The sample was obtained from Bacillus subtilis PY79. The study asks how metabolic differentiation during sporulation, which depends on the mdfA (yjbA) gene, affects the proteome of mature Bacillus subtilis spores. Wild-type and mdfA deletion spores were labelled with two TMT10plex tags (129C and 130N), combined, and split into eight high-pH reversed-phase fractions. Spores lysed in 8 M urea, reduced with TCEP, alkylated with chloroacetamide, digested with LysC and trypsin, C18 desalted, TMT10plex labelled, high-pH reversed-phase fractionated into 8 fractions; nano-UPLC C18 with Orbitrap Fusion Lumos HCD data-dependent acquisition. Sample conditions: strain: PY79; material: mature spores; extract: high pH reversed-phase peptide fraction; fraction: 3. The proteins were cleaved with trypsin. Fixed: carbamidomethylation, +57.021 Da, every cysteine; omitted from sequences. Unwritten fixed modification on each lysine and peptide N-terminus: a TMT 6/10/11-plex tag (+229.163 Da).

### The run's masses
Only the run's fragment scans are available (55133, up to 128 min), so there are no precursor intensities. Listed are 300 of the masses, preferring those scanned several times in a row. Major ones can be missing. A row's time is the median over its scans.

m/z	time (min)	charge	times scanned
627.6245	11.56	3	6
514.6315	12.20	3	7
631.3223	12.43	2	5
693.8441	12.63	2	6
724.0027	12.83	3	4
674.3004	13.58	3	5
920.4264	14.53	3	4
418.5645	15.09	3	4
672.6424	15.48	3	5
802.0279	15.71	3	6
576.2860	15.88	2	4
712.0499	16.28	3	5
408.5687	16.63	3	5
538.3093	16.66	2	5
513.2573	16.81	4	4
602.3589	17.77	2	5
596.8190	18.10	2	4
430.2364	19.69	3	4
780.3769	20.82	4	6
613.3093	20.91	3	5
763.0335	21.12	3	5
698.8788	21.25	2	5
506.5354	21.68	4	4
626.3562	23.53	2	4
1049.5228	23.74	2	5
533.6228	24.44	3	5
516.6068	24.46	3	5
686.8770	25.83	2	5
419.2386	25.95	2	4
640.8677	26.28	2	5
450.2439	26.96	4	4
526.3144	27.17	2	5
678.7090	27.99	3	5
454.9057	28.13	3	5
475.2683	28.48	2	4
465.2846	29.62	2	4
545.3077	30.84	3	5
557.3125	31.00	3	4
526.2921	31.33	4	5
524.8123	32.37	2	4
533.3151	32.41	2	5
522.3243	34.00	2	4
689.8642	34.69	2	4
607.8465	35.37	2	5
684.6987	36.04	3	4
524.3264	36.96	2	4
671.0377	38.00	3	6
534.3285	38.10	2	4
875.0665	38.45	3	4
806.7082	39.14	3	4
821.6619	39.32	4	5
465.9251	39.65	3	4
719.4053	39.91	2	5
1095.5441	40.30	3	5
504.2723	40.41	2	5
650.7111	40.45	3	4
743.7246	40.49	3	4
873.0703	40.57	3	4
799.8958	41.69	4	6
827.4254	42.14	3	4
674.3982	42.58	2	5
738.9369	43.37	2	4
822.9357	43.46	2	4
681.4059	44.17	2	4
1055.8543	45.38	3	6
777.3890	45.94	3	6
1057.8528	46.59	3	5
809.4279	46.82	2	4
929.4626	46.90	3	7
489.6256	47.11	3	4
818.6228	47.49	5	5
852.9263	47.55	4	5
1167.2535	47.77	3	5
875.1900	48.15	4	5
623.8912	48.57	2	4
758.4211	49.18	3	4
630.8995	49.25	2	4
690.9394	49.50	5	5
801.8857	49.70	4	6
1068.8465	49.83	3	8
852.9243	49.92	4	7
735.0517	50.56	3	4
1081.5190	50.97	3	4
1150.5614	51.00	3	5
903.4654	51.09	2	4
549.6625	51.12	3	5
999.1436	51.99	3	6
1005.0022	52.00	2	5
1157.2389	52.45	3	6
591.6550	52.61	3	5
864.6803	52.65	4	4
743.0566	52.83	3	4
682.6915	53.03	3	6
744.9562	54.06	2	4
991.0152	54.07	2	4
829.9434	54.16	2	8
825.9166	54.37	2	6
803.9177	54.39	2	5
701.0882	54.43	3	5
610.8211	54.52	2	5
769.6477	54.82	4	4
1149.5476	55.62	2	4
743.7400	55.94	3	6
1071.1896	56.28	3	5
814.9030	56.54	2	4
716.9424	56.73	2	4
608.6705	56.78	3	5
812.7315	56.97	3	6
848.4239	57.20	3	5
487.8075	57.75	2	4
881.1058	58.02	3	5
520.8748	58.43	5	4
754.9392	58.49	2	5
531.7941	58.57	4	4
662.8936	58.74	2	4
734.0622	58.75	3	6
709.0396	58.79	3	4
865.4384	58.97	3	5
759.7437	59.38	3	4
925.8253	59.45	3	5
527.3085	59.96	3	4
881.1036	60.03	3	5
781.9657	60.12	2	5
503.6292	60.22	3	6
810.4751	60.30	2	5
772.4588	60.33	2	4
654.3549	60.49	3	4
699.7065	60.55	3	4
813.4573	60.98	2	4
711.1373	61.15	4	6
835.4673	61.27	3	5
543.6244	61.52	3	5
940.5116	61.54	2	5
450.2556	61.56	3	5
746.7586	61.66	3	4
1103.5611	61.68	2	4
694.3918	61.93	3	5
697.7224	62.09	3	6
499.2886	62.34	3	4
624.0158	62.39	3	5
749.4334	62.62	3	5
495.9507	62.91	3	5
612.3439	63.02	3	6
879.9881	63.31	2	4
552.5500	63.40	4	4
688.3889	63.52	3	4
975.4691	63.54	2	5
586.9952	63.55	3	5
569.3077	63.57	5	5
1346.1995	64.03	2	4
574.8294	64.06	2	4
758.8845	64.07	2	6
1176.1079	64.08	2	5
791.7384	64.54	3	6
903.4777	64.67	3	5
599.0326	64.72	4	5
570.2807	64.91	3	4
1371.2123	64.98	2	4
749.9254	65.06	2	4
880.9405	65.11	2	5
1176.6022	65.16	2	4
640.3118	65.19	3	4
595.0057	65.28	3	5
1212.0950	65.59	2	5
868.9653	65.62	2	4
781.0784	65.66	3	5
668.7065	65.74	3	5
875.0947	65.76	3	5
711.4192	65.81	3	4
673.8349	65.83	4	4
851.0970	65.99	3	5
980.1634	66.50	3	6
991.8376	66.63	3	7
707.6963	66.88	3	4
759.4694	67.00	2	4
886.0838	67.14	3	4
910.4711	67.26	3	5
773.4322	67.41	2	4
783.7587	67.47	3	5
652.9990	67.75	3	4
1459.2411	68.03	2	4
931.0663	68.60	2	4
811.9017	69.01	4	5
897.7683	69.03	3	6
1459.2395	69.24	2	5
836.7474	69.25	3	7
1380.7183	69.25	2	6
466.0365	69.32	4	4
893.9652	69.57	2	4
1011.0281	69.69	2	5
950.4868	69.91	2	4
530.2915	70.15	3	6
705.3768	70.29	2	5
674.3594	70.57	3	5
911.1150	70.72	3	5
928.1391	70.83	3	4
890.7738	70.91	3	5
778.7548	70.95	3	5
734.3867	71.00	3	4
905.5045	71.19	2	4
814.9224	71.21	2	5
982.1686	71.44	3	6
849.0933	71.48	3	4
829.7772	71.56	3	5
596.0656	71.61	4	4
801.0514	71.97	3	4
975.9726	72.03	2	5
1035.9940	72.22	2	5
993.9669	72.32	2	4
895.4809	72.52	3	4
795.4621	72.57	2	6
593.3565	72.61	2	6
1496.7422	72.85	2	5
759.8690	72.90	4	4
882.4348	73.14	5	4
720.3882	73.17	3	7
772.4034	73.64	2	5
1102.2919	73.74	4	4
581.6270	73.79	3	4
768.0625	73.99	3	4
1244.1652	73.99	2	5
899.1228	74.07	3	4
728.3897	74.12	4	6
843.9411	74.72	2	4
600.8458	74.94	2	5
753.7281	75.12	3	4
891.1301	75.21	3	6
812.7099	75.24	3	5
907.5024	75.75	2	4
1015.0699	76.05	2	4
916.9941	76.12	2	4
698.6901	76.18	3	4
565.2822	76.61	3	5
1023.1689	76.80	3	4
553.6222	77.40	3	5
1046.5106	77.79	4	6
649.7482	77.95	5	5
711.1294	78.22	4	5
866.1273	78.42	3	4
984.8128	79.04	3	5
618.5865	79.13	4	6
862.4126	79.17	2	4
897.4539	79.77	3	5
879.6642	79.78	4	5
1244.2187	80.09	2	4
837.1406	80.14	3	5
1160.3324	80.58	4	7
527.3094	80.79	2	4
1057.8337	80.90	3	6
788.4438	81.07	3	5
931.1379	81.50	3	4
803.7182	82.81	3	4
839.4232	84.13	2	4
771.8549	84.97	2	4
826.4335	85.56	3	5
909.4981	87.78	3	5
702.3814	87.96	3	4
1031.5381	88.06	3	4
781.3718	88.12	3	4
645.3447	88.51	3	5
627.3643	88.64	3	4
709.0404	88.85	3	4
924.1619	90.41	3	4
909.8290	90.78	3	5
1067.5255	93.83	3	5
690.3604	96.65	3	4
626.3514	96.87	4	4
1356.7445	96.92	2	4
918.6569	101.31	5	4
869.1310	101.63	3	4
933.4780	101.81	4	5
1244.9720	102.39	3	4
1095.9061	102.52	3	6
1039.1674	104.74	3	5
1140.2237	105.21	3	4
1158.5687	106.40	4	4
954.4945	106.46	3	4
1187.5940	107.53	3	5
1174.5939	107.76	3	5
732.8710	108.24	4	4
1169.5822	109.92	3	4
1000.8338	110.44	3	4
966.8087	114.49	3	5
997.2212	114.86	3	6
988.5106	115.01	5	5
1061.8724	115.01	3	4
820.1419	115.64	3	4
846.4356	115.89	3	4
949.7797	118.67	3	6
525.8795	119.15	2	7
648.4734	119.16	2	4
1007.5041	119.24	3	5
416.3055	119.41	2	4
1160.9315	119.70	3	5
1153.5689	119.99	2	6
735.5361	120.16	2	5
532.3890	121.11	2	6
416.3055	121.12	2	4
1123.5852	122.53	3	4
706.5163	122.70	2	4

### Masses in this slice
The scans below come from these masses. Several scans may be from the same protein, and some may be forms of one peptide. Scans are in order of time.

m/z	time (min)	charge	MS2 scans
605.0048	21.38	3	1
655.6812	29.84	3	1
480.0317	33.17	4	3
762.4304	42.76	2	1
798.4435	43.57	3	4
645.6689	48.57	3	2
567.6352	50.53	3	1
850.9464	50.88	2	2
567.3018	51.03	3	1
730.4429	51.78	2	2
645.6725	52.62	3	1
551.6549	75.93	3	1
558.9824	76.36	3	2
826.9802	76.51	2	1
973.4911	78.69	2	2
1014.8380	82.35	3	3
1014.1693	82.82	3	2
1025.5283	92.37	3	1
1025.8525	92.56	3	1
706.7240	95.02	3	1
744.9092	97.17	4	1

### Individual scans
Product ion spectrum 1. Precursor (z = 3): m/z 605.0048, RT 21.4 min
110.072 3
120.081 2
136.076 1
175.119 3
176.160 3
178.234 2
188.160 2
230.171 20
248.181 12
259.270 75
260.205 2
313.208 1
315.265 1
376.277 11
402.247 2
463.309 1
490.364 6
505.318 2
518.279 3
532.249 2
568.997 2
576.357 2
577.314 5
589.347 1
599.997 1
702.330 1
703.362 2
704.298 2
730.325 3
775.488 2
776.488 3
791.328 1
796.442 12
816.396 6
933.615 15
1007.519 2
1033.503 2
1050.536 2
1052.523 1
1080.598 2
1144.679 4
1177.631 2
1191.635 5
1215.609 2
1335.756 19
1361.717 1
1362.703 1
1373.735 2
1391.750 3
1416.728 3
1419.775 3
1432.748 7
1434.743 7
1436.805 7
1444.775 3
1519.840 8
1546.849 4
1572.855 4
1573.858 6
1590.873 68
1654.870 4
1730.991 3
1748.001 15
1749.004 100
Interpretation: M(ox)TGTEDKAEK (90%)
Peaks accounted for:
y1	376.277
y2	505.318
y3	576.357
y4	933.615
y6^2	589.347
y8	1335.756
y9	1436.805
y9-17	1419.775
b6-64	816.396
b9-64	1373.735
cleaved tag	230.171

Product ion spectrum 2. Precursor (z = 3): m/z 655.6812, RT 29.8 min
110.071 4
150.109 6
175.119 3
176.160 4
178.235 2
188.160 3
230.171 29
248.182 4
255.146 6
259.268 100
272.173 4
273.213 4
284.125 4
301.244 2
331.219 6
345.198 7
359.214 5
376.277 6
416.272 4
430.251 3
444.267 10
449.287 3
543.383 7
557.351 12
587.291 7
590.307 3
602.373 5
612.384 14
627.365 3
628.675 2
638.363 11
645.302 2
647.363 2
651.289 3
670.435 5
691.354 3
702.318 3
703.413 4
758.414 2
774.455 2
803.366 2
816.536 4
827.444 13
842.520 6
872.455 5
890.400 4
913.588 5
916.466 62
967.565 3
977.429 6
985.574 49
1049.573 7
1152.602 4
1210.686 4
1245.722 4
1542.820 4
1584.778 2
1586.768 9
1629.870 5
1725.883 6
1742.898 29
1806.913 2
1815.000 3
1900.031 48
Interpretation: EAM(ox)KDPQTFGNPR (99%)
Peaks accounted for:
y1	175.119
y2	272.173
y5	590.307
y6	691.354
y8	916.466
b1	359.214
b2	430.251
b5	1049.573
y2-17	255.146
y12-64	1542.820
b5-64	985.574
b7-64	1210.686
b11-64	1629.870
a1	331.219
cleaved tag	230.171

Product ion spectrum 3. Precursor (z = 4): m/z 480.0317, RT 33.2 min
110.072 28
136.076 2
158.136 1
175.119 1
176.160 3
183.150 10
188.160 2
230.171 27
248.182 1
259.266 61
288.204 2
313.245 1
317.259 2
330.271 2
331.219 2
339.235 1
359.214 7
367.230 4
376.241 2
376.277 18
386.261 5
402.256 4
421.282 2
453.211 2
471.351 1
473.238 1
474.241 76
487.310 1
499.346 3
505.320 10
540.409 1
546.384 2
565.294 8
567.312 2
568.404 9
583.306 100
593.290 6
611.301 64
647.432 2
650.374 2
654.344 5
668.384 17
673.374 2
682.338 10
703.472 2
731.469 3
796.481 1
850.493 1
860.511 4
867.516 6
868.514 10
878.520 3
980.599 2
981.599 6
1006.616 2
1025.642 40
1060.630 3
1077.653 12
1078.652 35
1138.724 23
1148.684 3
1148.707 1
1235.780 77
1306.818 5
Interpretation: EDHAPIKYEK (99%)
Peaks accounted for:
y1	376.277
y2	505.320
y3	668.384
y4	1025.642
y5	1138.724
y6	1235.780
y7	1306.818
b1	359.214
b2	474.241
b3	611.301
b4	682.338
y2-18	487.310
y3-18	650.374
b3-18	593.290
a1	331.219
a3	583.306
a4	654.344
internal IK	471.351
internal PIK	568.404
internal PIKY	731.469
internal PIKYE	860.511
imm H	110.072
imm Y	136.076
cleaved tag	230.171

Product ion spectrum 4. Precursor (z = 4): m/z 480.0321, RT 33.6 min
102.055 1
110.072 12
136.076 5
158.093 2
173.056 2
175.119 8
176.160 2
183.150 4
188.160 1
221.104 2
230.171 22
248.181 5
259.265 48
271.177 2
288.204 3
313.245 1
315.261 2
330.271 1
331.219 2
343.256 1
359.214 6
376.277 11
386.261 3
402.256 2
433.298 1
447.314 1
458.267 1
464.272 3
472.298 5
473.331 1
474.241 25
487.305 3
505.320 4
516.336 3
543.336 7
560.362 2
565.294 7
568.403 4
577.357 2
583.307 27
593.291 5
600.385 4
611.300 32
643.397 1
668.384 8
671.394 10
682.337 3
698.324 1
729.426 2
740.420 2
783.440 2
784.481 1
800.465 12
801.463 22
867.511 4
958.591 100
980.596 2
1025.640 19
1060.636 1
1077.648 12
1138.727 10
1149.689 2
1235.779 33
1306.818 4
Same precursor as scan 3 and at about the same time. The peaks in common include that scan's b4, y1, y2, y3, y4, y5, y6 and y7.
Interpretation: EDHAPIKYEK (99%)
Peaks accounted for:
y1	376.277
y2	505.320
y3	668.384
y4	1025.640
y5	1138.727
y6	1235.779
y7	1306.818
b1	359.214
b2	474.241
b3	611.300
b4	682.337
y2-18	487.305
b3-18	593.291
a1	331.219
a3	583.307
internal PIK	568.403
imm E	102.055
imm H	110.072
imm Y	136.076
cleaved tag	230.171

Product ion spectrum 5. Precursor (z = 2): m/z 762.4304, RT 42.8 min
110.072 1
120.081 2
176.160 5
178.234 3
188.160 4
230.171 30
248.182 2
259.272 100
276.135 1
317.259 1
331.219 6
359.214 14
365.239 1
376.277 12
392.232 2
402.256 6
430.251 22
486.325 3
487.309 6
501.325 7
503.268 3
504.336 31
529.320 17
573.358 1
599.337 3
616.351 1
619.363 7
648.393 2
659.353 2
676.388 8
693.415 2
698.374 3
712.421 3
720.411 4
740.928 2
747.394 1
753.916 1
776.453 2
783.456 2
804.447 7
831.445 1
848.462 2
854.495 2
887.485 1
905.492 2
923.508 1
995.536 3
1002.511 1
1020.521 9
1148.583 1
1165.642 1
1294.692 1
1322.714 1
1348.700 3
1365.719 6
Interpretation: EAVFQTN(deam)QK (99%)
Peaks accounted for:
y1	376.277
y2	504.336
y3	619.363
y4	720.411
y5	848.462
y6	995.536
y8	1165.642
b1	359.214
b2	430.251
b3	529.320
b4	676.388
b5	804.447
b6	905.492
b7	1020.521
b8	1148.583
y2-18	486.325
y2-17	487.309
y5-17	831.445
b6-18	887.485
b7-18	1002.511
a1	331.219
a2	402.256
a3	501.325
a4	648.393
a5	776.453
precursor-17^2	753.916
internal FQ	276.135
imm F	120.081
cleaved tag	230.171

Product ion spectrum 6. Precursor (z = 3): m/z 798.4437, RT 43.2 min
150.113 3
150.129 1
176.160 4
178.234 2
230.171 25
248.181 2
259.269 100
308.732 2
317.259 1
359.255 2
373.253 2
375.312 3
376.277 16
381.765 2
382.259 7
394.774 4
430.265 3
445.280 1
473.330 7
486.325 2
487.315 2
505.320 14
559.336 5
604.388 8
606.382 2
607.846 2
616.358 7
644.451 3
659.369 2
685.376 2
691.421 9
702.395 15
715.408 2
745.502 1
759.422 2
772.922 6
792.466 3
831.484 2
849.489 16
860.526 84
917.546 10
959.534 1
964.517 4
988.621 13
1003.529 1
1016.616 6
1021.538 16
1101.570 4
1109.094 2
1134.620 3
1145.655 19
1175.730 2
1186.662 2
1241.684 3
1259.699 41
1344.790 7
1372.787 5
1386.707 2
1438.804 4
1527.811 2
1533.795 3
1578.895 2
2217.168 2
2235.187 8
Interpretation: GKTDGVENIGDGTSVEK (99%)
Peaks accounted for:
y1	376.277
y2	505.320
y3	604.388
y4	691.421
y5	792.466
y6	849.489
y7	964.517
y8	1021.538
y9	1134.620
y13	1533.795
b2	644.451
b3	745.502
b3^2	373.253
b4	860.526
b5	917.546
b6	1016.616
b7	1145.655
b8	1259.699
b9	1372.787
b10^2	715.408
b11^2	772.922
y6-18	831.484
y8-18	1003.529
b8-18	1241.684
b11-17	1527.811
a6	988.621
a9	1344.790
cleaved tag	230.171

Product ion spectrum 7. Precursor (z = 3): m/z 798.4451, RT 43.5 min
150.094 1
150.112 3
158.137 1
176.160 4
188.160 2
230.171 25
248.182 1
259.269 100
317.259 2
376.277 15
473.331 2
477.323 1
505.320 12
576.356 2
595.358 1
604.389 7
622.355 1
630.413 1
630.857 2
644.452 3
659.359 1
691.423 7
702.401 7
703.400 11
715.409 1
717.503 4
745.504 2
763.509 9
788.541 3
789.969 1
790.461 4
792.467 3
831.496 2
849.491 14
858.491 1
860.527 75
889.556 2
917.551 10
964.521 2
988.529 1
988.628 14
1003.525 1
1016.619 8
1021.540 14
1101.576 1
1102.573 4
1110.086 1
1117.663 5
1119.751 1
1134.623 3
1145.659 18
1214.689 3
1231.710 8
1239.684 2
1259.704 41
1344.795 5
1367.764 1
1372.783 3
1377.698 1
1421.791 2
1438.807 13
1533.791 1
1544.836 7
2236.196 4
The same precursor as scan 6 and at about the same time. Recurring here: that scan's y3, y4, y5, y6, y7, y8, y9 and y13.
Interpretation: GKTDGVENIGDGTSVEK (99%)
Peaks accounted for:
y1	376.277
y2	505.320
y3	604.389
y4	691.423
y5	792.467
y6	849.491
y7	964.521
y8	1021.540
y9	1134.623
y13	1533.791
b2	644.452
b3	745.504
b4	860.527
b5	917.551
b6	1016.619
b7	1145.659
b8	1259.704
b9	1372.783
b10^2	715.409
b11	1544.836
y8-18	1003.525
a3	717.503
a5	889.556
a6	988.628
a7	1117.663
a8	1231.710
a9	1344.795
cleaved tag	230.171

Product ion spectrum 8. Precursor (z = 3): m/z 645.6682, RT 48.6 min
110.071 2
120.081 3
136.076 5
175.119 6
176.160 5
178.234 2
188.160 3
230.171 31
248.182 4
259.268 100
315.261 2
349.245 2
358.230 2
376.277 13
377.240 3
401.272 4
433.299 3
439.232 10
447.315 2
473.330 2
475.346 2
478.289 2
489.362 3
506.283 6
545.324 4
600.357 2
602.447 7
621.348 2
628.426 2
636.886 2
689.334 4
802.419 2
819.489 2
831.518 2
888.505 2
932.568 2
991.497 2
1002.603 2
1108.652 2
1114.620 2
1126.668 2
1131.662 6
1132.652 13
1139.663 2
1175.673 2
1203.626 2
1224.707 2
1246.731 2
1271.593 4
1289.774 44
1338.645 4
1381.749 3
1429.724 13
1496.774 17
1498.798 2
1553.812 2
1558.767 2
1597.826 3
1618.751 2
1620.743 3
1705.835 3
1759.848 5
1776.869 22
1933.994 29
Interpretation: FEPEKYEDTYR (99%)
Peaks accounted for:
y1	175.119
y3	439.232
y7	1203.626
y9	1429.724
y10	1558.767
b1	377.240
b2	506.283
b5^2	545.324
b7	1381.749
b8	1496.774
b9	1597.826
a1	349.245
a2	478.289
imm F	120.081
imm Y	136.076
cleaved tag	230.171

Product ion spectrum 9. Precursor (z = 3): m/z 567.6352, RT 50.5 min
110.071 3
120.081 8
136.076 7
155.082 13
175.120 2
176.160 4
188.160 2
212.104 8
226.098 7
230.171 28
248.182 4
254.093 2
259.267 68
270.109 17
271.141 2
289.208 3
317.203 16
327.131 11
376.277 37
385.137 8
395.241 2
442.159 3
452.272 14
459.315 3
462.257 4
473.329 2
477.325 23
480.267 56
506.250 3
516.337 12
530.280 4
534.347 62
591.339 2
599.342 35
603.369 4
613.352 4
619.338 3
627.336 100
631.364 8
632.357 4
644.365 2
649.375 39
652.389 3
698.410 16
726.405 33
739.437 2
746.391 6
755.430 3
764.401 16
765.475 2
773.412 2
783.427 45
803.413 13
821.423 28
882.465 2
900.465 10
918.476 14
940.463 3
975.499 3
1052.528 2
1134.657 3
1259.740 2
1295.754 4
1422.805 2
Interpretation: SYFVGPGDN(deam)GTK (99%)
Peaks accounted for:
y1	376.277
y2	477.325
y3	534.347
y4	649.375
y5	764.401
y6	821.423
y7	918.476
y8	975.499
b1	317.203
b2	480.267
b3	627.336
b4	726.405
b5	783.427
b8	1052.528
y2-18	459.315
y3-18	516.337
y4-18	631.364
y5-18	746.391
y6-18	803.413
y7-18	900.465
b2-18	462.257
a1	289.208
a2	452.272
a3	599.342
a4	698.410
a5	755.430
internal GP	155.082
internal GPG	212.104
internal PGD	270.109
internal GPGD	327.131
internal PGDN(deam)	385.137
internal PGDN(deam)G	442.159
imm F	120.081
imm Y	136.076
cleaved tag	230.171

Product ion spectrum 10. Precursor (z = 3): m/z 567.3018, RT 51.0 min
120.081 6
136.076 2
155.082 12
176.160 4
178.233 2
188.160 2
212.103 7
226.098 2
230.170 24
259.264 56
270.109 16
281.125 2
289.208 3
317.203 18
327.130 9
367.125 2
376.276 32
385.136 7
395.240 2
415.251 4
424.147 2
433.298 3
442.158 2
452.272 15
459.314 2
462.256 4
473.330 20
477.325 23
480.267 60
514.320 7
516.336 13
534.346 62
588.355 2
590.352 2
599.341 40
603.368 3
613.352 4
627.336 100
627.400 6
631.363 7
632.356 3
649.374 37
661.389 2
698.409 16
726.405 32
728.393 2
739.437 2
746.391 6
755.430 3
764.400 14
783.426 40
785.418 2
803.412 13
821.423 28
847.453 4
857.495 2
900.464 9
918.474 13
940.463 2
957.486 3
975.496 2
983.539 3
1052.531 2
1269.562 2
Relative to scan 9, this peptide measures about 1.00 Da lighter. Shared peaks include that scan's b2, b3, b4, b5, b8, y1, y2 and y3.
Interpretation: SYFVGPGDNGTK (90%)
Peaks accounted for:
y1	376.276
y2	477.325
y3	534.346
b1	317.203
b2	480.267
b3	627.336
b4	726.405
b5	783.426
b8	1052.531
y2-18	459.314
y3-18	516.336
y4-17	631.363
y5-17	746.391
y6-17	803.412
y7-17	900.464
y8-17	957.486
b2-18	462.256
a1	289.208
a2	452.272
a3	599.341
a4	698.409
a5	755.430
internal GP	155.082
internal GPG	212.103
internal PGD	270.109
internal GPGD	327.130
imm F	120.081
imm Y	136.076
cleaved tag	230.170
Likely interfering peptide: GQVLTEGSIDPK (3+, m/z 568.00): b2 415.251, y2 473.330, b3 514.320, y3 588.355, b4 627.400, b6 857.495

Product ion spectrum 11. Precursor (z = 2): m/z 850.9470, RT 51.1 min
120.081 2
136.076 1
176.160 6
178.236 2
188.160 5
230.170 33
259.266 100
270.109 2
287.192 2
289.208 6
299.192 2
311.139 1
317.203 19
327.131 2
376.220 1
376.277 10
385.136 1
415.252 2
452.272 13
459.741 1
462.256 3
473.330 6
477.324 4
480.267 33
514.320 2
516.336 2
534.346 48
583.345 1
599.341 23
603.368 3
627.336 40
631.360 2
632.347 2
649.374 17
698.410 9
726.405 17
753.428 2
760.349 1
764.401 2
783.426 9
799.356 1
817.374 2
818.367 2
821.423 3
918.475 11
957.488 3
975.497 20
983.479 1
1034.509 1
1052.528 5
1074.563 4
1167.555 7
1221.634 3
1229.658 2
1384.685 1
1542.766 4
Same neutral mass as scan 9, in a different charge state. Shared peaks include that scan's y1, y2, y3, y4, y5, y6, y7 and y8.
Interpretation: SYFVGPGDN(deam)GTK (99%)
Peaks accounted for:
y1	376.277
y2	477.324
y3	534.346
y4	649.374
y5	764.401
y6	821.423
y7	918.475
y7^2	459.741
y8	975.497
y9	1074.563
y10	1221.634
b1	317.203
b2	480.267
b3	627.336
b4	726.405
b5	783.426
b8	1052.528
b9	1167.555
y3-18	516.336
y4-18	631.360
y4-17	632.347
y8-18	957.488
b2-18	462.256
b8-18	1034.509
a1	289.208
a2	452.272
a3	599.341
a4	698.410
internal PGD	270.109
internal YF	311.139
internal GPGD	327.131
internal PGDN(deam)	385.136
imm F	120.081
imm Y	136.076
cleaved tag	230.170

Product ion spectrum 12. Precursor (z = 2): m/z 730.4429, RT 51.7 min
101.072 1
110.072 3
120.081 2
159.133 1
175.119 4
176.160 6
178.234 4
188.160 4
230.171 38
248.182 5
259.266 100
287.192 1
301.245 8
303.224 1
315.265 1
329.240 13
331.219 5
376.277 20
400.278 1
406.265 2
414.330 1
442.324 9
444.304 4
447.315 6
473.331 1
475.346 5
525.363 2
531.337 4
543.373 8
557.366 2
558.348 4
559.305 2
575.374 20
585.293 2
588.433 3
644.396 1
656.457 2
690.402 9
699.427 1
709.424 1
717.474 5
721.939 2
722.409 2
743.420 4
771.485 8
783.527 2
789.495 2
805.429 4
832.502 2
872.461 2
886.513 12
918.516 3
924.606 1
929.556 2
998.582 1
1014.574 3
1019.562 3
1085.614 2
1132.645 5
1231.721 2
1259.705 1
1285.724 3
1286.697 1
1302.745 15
Interpretation: TLSPDEIVK (99%)
Peaks accounted for:
y1	376.277
y2	475.346
y3	588.433
y4	717.474
y5	832.502
y6	929.556
b1	331.219
b2	444.304
b3	531.337
b5	743.420
b6	872.461
y7-18	998.582
a1	303.224
precursor-17^2	721.939
cleaved tag	230.171
Likely interfering peptide: VLTIDDQAK (2+, m/z 730.94): b2 442.324, y2 447.315, b3 543.373, y3 575.374, b4 656.457, y4 690.402, b5 771.485, y5 805.429, b6 886.513, y6 918.516, b7 1014.574, y7 1019.562, b8 1085.614, y8 1132.645

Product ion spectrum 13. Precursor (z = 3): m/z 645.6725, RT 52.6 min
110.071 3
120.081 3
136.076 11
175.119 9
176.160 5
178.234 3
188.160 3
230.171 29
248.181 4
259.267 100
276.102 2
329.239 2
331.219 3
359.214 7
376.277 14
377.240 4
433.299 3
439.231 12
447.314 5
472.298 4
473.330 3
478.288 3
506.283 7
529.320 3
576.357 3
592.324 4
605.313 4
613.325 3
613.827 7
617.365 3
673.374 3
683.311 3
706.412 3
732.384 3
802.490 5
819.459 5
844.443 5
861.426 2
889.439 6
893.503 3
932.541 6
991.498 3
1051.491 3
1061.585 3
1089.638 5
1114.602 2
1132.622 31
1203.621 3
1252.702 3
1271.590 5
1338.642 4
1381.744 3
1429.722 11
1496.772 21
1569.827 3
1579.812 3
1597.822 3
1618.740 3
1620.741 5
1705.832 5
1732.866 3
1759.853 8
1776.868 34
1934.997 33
Same precursor as scan 8, but 4 min later. The peaks in common include scan 8's b2, b7, b8, b9, y1, y3, y7 and y9.
Interpretation: FEPEKYEDTYR (90%)
Peaks accounted for:
y1	175.119
y3	439.231
y7	1203.621
y9	1429.722
b1	377.240
b2	506.283
b4	732.384
b5	1089.638
b6	1252.702
b7	1381.744
b8	1496.772
b9	1597.822
b9-18	1579.812
a2	478.288
a9	1569.827
precursor	1934.997
internal PEKYED	991.498
imm F	120.081
imm Y	136.076
cleaved tag	230.171
Likely interfering peptide: ELGWEAK (2+, m/z 645.88): y1 376.277, y2 447.314, b2 472.298, b3 529.320, y3 576.357, y5 819.459, b5 844.443, y6 932.541

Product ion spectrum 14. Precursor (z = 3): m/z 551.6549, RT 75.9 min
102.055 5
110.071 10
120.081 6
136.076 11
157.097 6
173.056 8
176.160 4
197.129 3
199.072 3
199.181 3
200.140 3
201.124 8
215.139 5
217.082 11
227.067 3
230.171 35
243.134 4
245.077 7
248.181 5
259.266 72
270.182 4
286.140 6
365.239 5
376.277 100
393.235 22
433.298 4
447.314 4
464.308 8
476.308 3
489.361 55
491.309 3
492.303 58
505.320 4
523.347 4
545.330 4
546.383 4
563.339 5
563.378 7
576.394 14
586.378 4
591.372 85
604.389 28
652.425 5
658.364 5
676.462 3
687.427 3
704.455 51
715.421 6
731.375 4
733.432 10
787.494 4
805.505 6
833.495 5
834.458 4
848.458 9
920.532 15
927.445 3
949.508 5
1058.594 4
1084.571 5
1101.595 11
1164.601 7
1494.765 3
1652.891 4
Interpretation: YVVLTDEDLK (99%)
Peaks accounted for:
y1	376.277
y2	489.361
y3	604.389
y4	733.432
y5	848.458
y6	949.508
b1	393.235
b2	492.303
b3	591.372
b4	704.455
b5	805.505
b6	920.532
b8	1164.601
y3-18	586.378
y4-18	715.421
b5-18	787.494
a1	365.239
a2	464.308
a3	563.378
a4	676.462
internal LT-18	197.129
internal TD-18	199.072
internal LT	215.139
internal TD	217.082
internal DE-18	227.067
internal DE	245.077
imm E	102.055
imm Y	136.076
cleaved tag	230.171

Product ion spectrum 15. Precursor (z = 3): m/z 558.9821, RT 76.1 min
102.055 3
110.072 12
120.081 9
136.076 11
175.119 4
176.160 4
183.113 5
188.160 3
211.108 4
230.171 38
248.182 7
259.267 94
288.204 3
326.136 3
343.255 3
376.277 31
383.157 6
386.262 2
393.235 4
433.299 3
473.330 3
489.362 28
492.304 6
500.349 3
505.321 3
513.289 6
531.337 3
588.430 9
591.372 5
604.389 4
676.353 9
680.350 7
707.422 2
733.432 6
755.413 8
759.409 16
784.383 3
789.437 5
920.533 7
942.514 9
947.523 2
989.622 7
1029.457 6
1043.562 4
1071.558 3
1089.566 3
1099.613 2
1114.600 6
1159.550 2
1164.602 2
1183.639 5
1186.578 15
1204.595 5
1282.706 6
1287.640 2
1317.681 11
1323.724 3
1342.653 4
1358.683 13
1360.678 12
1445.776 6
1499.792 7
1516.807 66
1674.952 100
Against scan 14, this peptide measures about 21.98 Da heavier. Shared peaks include scan 14's b1, b2, b3, y1, y2, y3 and y4. Shifted by that mass: that scan's b6 to 942.514, b8 to 1186.578.
Interpretation: YVVLTDEDLK with a sodium ion in place of a proton (+21.982 Da); the site is not settled (90%)
Peaks accounted for:
y1	376.277
y2	489.362
y3	604.389
y4	733.432
y8	1183.639
y9	1282.706
b1	393.235
b2	492.304
b3	591.372
b6	942.514
b7	1071.558
b8	1186.578
a7	1043.562
imm E	102.055
imm Y	136.076
cleaved tag	230.171

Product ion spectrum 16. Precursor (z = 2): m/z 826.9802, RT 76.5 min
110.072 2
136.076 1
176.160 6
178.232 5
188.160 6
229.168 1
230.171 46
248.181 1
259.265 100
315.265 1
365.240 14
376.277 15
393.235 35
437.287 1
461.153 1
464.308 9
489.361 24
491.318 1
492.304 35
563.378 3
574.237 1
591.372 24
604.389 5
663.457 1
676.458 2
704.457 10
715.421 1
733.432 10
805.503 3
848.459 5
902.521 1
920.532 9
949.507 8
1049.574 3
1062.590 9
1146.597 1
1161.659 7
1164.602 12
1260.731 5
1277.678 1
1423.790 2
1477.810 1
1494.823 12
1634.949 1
The same neutral mass as scan 14, in a different charge state. Recurring here: scan 14's b6, b8, y1, y2, y3, y4, y5 and y6.
Interpretation: YVVLTDEDLK (99%)
Peaks accounted for:
y1	376.277
y2	489.361
y3	604.389
y4	733.432
y5	848.459
y6	949.507
y7	1062.590
y8	1161.659
y9	1260.731
b1	393.235
b2	492.304
b3	591.372
b4	704.457
b5	805.503
b6	920.532
b7	1049.574
b8	1164.602
b9	1277.678
y4-18	715.421
b6-18	902.521
b8-18	1146.597
a1	365.240
a2	464.308
a3	563.378
a4	676.458
internal TDED	461.153
imm Y	136.076
cleaved tag	230.171

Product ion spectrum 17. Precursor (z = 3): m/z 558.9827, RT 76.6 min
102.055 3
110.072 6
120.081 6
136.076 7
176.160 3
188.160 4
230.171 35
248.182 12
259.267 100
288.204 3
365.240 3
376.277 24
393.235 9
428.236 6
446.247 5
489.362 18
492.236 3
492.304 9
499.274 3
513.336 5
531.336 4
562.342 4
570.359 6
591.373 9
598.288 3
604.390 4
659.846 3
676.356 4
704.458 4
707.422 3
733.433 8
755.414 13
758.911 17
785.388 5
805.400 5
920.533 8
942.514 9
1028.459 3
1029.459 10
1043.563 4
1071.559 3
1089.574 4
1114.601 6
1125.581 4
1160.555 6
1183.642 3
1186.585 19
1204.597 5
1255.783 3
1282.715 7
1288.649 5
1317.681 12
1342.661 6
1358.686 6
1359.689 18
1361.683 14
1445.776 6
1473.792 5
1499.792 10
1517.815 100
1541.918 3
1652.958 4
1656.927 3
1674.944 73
Same precursor as scan 15. A modification may sit on another residue here, which would move the fragments between the two sites. Recurring here: that scan's b3, b7, b8, y1, y2, y3, y8 and y9.
Interpretation: YVVLTDEDLK and a sodium ion in place of a proton (+21.982 Da), position not fixed by the fragments (90%)
Peaks accounted for:
y1	376.277
y2	489.362
y3	604.390
y4	755.414
y8	1183.642
y9	1282.715
b1	393.235
b2	492.304
b3	591.373
b4	704.458
b6	920.533
b7	1071.559
b8	1186.585
a1	365.240
a7	1043.563
precursor	1674.944
imm Y	136.076
cleaved tag	230.171

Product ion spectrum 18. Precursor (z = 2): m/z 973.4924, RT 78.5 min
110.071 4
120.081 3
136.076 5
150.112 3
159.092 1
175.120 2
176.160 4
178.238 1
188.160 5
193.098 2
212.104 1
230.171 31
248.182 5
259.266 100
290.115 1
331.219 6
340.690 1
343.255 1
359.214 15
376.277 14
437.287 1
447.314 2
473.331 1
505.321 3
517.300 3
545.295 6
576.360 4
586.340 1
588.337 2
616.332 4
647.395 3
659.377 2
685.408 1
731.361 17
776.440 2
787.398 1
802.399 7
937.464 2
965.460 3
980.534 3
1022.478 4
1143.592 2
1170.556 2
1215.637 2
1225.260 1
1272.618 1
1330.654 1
Interpretation: EWADAYGFEAAEK as its M+1 isotope (99%)
Peaks accounted for:
y1	376.277
y2	505.321
y3	576.360
y4	647.395
y5	776.440
y7	980.534
y8	1143.592
b1	359.214
b2	545.295
b3	616.332
b4	731.361
b5	802.399
b6	965.460
b7	1022.478
a1	331.219
a2	517.300
a3	588.337
a6	937.464
imm F	120.081
imm Y	136.076
imm W	159.092
cleaved tag	230.171

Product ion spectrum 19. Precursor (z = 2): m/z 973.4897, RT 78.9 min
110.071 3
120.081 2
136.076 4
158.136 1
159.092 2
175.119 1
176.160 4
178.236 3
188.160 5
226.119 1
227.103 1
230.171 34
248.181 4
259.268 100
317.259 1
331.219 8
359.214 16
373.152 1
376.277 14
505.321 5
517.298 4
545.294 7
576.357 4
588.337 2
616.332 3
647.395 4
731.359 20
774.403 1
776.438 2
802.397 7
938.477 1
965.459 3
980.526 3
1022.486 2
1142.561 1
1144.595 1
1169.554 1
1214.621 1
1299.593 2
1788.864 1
Interpretation: EWADAYGFEAAEK as its M+1 isotope (99%)
Peaks accounted for:
y1	376.277
y2	505.321
y3	576.357
y4	647.395
y5	776.438
y7	980.526
y9	1214.621
b1	359.214
b2	545.294
b3	616.332
b4	731.359
b5	802.397
b6	965.459
b7	1022.486
b8	1169.554
a1	331.219
a2	517.298
a3	588.337
a5	774.403
internal WAD	373.152
imm F	120.081
imm Y	136.076
imm W	159.092
cleaved tag	230.171

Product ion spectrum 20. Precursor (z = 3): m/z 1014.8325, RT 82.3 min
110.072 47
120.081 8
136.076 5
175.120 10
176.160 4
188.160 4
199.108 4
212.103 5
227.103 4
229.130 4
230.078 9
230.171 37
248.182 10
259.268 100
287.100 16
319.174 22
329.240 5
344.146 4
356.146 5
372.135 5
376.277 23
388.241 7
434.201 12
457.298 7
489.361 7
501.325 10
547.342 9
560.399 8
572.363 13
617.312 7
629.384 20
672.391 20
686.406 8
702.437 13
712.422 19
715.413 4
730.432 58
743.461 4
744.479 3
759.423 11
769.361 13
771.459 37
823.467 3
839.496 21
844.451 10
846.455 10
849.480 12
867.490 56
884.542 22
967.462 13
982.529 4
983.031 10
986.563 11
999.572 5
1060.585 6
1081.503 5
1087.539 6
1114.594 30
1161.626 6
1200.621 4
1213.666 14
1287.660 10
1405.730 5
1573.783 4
Interpretation: GTIAGTHFFQN(deam)GEVSIQDESSM(ox)LVAR as its M+2 isotope (70%)
Peaks accounted for:
y1	175.120
b2	388.241
b3	501.325
b4	572.363
b5	629.384
b6	730.432
b7	867.490
b9	1161.626
y2-17	229.130
y7-64	715.413
y8-64	844.451
y10-64	1087.539
y11-64	1200.621
y12-64	1287.660
b6-18	712.422
b7-18	849.480
a6	702.437
a7	839.496
imm H	110.072
imm F	120.081
cleaved tag	230.171

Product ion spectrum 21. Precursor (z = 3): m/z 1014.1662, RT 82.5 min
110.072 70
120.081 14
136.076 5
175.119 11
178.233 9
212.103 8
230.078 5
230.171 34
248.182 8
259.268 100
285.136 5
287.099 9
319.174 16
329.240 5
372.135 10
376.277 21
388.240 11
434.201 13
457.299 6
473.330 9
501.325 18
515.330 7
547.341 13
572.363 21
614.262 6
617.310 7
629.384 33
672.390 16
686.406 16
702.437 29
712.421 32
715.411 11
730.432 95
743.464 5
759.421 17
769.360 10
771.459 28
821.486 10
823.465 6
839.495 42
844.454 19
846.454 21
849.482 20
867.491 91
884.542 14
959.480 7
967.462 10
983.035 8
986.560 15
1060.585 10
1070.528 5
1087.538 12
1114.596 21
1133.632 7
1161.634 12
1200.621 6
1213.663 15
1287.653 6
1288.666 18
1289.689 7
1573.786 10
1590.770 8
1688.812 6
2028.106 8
Interpretation: GTIAGTHFFQN(deam)GEVSIQDESSM(ox)LVAR (85%)
Peaks accounted for:
y1	175.119
b2	388.240
b3	501.325
b4	572.363
b5	629.384
b6	730.432
b7	867.491
b9	1161.634
b10	1289.689
b13	1590.770
y7-64	715.411
y8-64	844.454
y9-64	959.480
y10-64	1087.538
y11-64	1200.621
y12-64	1287.653
b6-18	712.421
b7-18	849.482
a3	473.330
a6	702.437
a7	839.495
a9	1133.632
imm H	110.072
imm F	120.081
cleaved tag	230.171

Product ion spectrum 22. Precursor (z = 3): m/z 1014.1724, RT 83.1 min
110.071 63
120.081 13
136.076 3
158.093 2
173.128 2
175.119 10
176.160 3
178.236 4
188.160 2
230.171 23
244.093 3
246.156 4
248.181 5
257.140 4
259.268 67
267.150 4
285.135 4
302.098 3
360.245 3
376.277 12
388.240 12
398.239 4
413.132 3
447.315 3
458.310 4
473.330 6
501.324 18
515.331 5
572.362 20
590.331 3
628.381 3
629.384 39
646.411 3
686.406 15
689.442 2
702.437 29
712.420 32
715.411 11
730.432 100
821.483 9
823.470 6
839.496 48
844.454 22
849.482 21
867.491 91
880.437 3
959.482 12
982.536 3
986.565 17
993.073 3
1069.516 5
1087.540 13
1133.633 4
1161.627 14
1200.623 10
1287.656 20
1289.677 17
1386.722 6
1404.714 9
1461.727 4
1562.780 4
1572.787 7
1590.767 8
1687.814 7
Same precursor as scan 21. The peaks in common include that scan's b4, b5, b6, b7, b9, b10, b13 and y1.
Interpretation: GTIAGTHFFQN(deam)GEVSIQDESSM(ox)LVAR (95%)
Peaks accounted for:
y1	175.119
y2	246.156
y4	458.310
b2	388.240
b3	501.324
b4	572.362
b5	629.384
b6	730.432
b7	867.491
b9	1161.627
b10	1289.677
b11	1404.714
b12	1461.727
b13	1590.767
y1-17	158.093
y6-64	628.381
y7-64	715.411
y8-64	844.454
y9-64	959.482
y10-64	1087.540
y11-64	1200.623
y12-64	1287.656
y13-64	1386.722
y15-64	1572.787
y16-64	1687.814
b6-18	712.420
b7-18	849.482
b15-17^2	880.437
a2	360.245
a3	473.330
a6	702.437
a7	839.496
a9	1133.633
a13	1562.780
internal QN(deam)	244.093
internal HF-28	257.140
internal HF	285.135
internal N(deam)GE	302.098
imm H	110.071
imm F	120.081
cleaved tag	230.171

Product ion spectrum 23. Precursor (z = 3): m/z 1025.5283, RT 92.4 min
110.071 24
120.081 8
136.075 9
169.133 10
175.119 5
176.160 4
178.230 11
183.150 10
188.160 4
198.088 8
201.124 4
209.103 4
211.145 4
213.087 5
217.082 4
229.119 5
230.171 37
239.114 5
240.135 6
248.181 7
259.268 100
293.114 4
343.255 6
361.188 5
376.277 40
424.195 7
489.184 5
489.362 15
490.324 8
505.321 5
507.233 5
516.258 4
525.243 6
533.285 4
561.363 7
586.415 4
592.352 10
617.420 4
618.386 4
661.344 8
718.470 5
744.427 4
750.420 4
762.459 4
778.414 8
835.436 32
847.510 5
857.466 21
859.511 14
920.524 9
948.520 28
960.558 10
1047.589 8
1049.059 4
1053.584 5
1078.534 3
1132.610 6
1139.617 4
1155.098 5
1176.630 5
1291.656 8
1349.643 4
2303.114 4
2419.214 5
Interpretation: LFAGCGIVEDSEPISEYEETQIK as its M+2 isotope (99%)
Peaks accounted for:
y1	376.277
y2	489.362
y3	617.420
y4	718.470
y5	847.510
y7	1139.617
b1	343.255
b2	490.324
b3	561.363
b4	618.386
b5	778.414
b6	835.436
b7	948.520
b8	1047.589
b9	1176.630
b10	1291.656
a5	750.420
a7	920.524
imm F	120.081
imm Y	136.075
cleaved tag	230.171

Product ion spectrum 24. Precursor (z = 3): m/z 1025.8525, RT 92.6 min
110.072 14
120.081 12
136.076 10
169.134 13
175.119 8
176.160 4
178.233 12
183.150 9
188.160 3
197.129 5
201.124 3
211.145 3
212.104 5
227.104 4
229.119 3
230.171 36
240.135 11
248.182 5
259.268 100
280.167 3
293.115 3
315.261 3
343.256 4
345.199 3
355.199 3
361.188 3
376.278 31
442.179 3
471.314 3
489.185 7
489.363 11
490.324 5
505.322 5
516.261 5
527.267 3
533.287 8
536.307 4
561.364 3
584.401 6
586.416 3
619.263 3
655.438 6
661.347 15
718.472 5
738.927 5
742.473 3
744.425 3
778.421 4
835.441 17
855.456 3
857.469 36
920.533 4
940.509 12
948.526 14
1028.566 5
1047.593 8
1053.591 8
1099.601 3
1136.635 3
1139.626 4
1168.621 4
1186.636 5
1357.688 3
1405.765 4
Interpretation: LFAGCGIVEDSEPISEYEETQIK as its M+3 isotope (99%)
Peaks accounted for:
y1	376.278
y2	489.363
y4	718.472
y7	1139.626
b1	343.256
b2	490.324
b3	561.364
b5	778.421
b6	835.441
b7	948.526
b8	1047.593
a1	315.261
a7	920.533
imm F	120.081
imm Y	136.076
cleaved tag	230.171

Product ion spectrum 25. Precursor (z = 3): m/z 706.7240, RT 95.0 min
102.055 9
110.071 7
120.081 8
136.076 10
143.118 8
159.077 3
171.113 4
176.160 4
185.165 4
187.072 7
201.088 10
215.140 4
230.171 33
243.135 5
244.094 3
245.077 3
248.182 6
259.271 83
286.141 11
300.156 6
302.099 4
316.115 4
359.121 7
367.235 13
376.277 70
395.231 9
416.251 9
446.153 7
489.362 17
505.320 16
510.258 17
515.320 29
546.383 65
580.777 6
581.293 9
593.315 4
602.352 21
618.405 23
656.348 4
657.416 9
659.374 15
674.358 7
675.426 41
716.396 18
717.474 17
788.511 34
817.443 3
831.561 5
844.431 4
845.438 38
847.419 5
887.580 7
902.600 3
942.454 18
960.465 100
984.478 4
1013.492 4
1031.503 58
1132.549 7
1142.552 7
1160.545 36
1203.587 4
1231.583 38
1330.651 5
Interpretation: WVSGGEDAEAVLEGLK (99%)
Peaks accounted for:
y1	376.277
y2	489.362
y3	546.383
y4	675.426
y5	788.511
y6	887.580
b1	416.251
b2	515.320
b3	602.352
b4	659.374
b5	716.396
b6	845.438
b7	960.465
b8	1031.503
b9	1160.545
b10	1231.583
b11	1330.651
y4-18	657.416
b7-18	942.454
b8-18	1013.492
a6	817.443
a9	1132.549
a10	1203.587
internal AV-28	143.118
internal GE-28	159.077
internal AV	171.113
internal GE	187.072
internal AE	201.088
internal LE-28	215.140
internal LE	243.135
internal GGE	244.094
internal ED	245.077
internal EAV	300.156
internal GED	302.099
internal EDA	316.115
internal GGED	359.121
imm E	102.055
cleaved tag	230.171

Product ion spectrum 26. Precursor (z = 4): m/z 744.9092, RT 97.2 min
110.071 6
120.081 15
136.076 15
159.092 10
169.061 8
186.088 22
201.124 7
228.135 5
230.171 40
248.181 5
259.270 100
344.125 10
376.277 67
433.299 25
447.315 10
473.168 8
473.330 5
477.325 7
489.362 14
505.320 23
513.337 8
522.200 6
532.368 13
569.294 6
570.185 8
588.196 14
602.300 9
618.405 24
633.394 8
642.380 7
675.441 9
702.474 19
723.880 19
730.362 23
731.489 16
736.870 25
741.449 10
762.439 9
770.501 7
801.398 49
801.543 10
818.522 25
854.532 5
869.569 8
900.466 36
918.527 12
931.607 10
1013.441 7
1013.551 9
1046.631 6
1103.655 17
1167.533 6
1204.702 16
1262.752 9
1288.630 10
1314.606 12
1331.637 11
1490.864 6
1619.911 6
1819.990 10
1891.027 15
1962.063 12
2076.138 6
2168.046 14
Interpretation: QEDQAVIAAAEELDKDDWLK as its M+2 isotope (99%)
Peaks accounted for:
y1	376.277
y2	489.362
y3	675.441
y6	1262.752
y8	1490.864
y9	1619.911
y11	1819.990
y12	1891.027
y13	1962.063
b3	602.300
b4	730.362
b5	801.398
b6	900.466
b7	1013.551
imm W	159.092
cleaved tag	230.171

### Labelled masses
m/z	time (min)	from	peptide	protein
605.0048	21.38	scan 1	M(ox)TGTEDKAEK	fhuD
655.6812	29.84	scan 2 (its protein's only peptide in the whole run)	EAM(ox)KDPQTFGNPR	gbsB (rests on one peptide)
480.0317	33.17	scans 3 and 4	EDHAPIKYEK	ku
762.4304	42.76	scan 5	EAVFQTN(deam)QK	menF
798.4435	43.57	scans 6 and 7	GKTDGVENIGDGTSVEK	fhuD (or a close relative)
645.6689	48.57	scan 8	FEPEKYEDTYR	ku
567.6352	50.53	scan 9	SYFVGPGDN(deam)GTK	ku
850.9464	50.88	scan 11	SYFVGPGDN(deam)GTK	ku
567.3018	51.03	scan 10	SYFVGPGDNGTK	ku
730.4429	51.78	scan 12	TLSPDEIVK	ku
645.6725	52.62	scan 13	FEPEKYEDTYR	ku
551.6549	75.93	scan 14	YVVLTDEDLK	ku
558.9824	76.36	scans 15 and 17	YVVLTDEDLK with a sodium ion in place of a proton (+21.982 Da); the site is not settled	ku
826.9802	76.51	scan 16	YVVLTDEDLK	ku
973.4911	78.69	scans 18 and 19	EWADAYGFEAAEK as its M+1 isotope	rsmB
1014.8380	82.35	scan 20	GTIAGTHFFQN(deam)GEVSIQDESSM(ox)LVAR as its M+2 isotope (uncertain)	rsmB, if the peptide is right
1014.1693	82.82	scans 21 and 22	GTIAGTHFFQN(deam)GEVSIQDESSM(ox)LVAR	rsmB
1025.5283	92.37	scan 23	LFAGCGIVEDSEPISEYEETQIK as its M+2 isotope	menF
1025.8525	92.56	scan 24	LFAGCGIVEDSEPISEYEETQIK as its M+3 isotope	menF
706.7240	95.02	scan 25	WVSGGEDAEAVLEGLK	menF
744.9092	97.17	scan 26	QEDQAVIAAAEELDKDDWLK as its M+2 isotope	menF

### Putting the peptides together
- Scans 1, 6 and 7: 2 peptides of Iron(3+)-hydroxamate-binding protein FhuD (fhuD, P37580). These scans cover residues 94-110 and 158-167 of its 315 residues. 1 of the peptides could also come from a close relative.
- Scans 3, 4, 8, 9, 10, 11, 12, 13, 14, 15, 16 and 17: 5 peptides of Non-homologous end joining protein Ku (ku, O34859). These scans cover residues 54-63, 71-79, 88-97, 127-138 and 221-231 of its 311 residues.
- Scans 5, 23, 24, 25 and 26: 4 peptides of Isochorismate synthase MenF (menF, P23973). These scans cover residues 73-81, 163-178, 191-210 and 436-458 of its 471 residues.
- Scans 18, 19, 21 and 22: 2 peptides of Probable ribosomal RNA small subunit methyltransferase B (rsmB, P94464). These scans cover residues 157-169 and 220-245 of its 447 residues. Scan 20 may belong here too.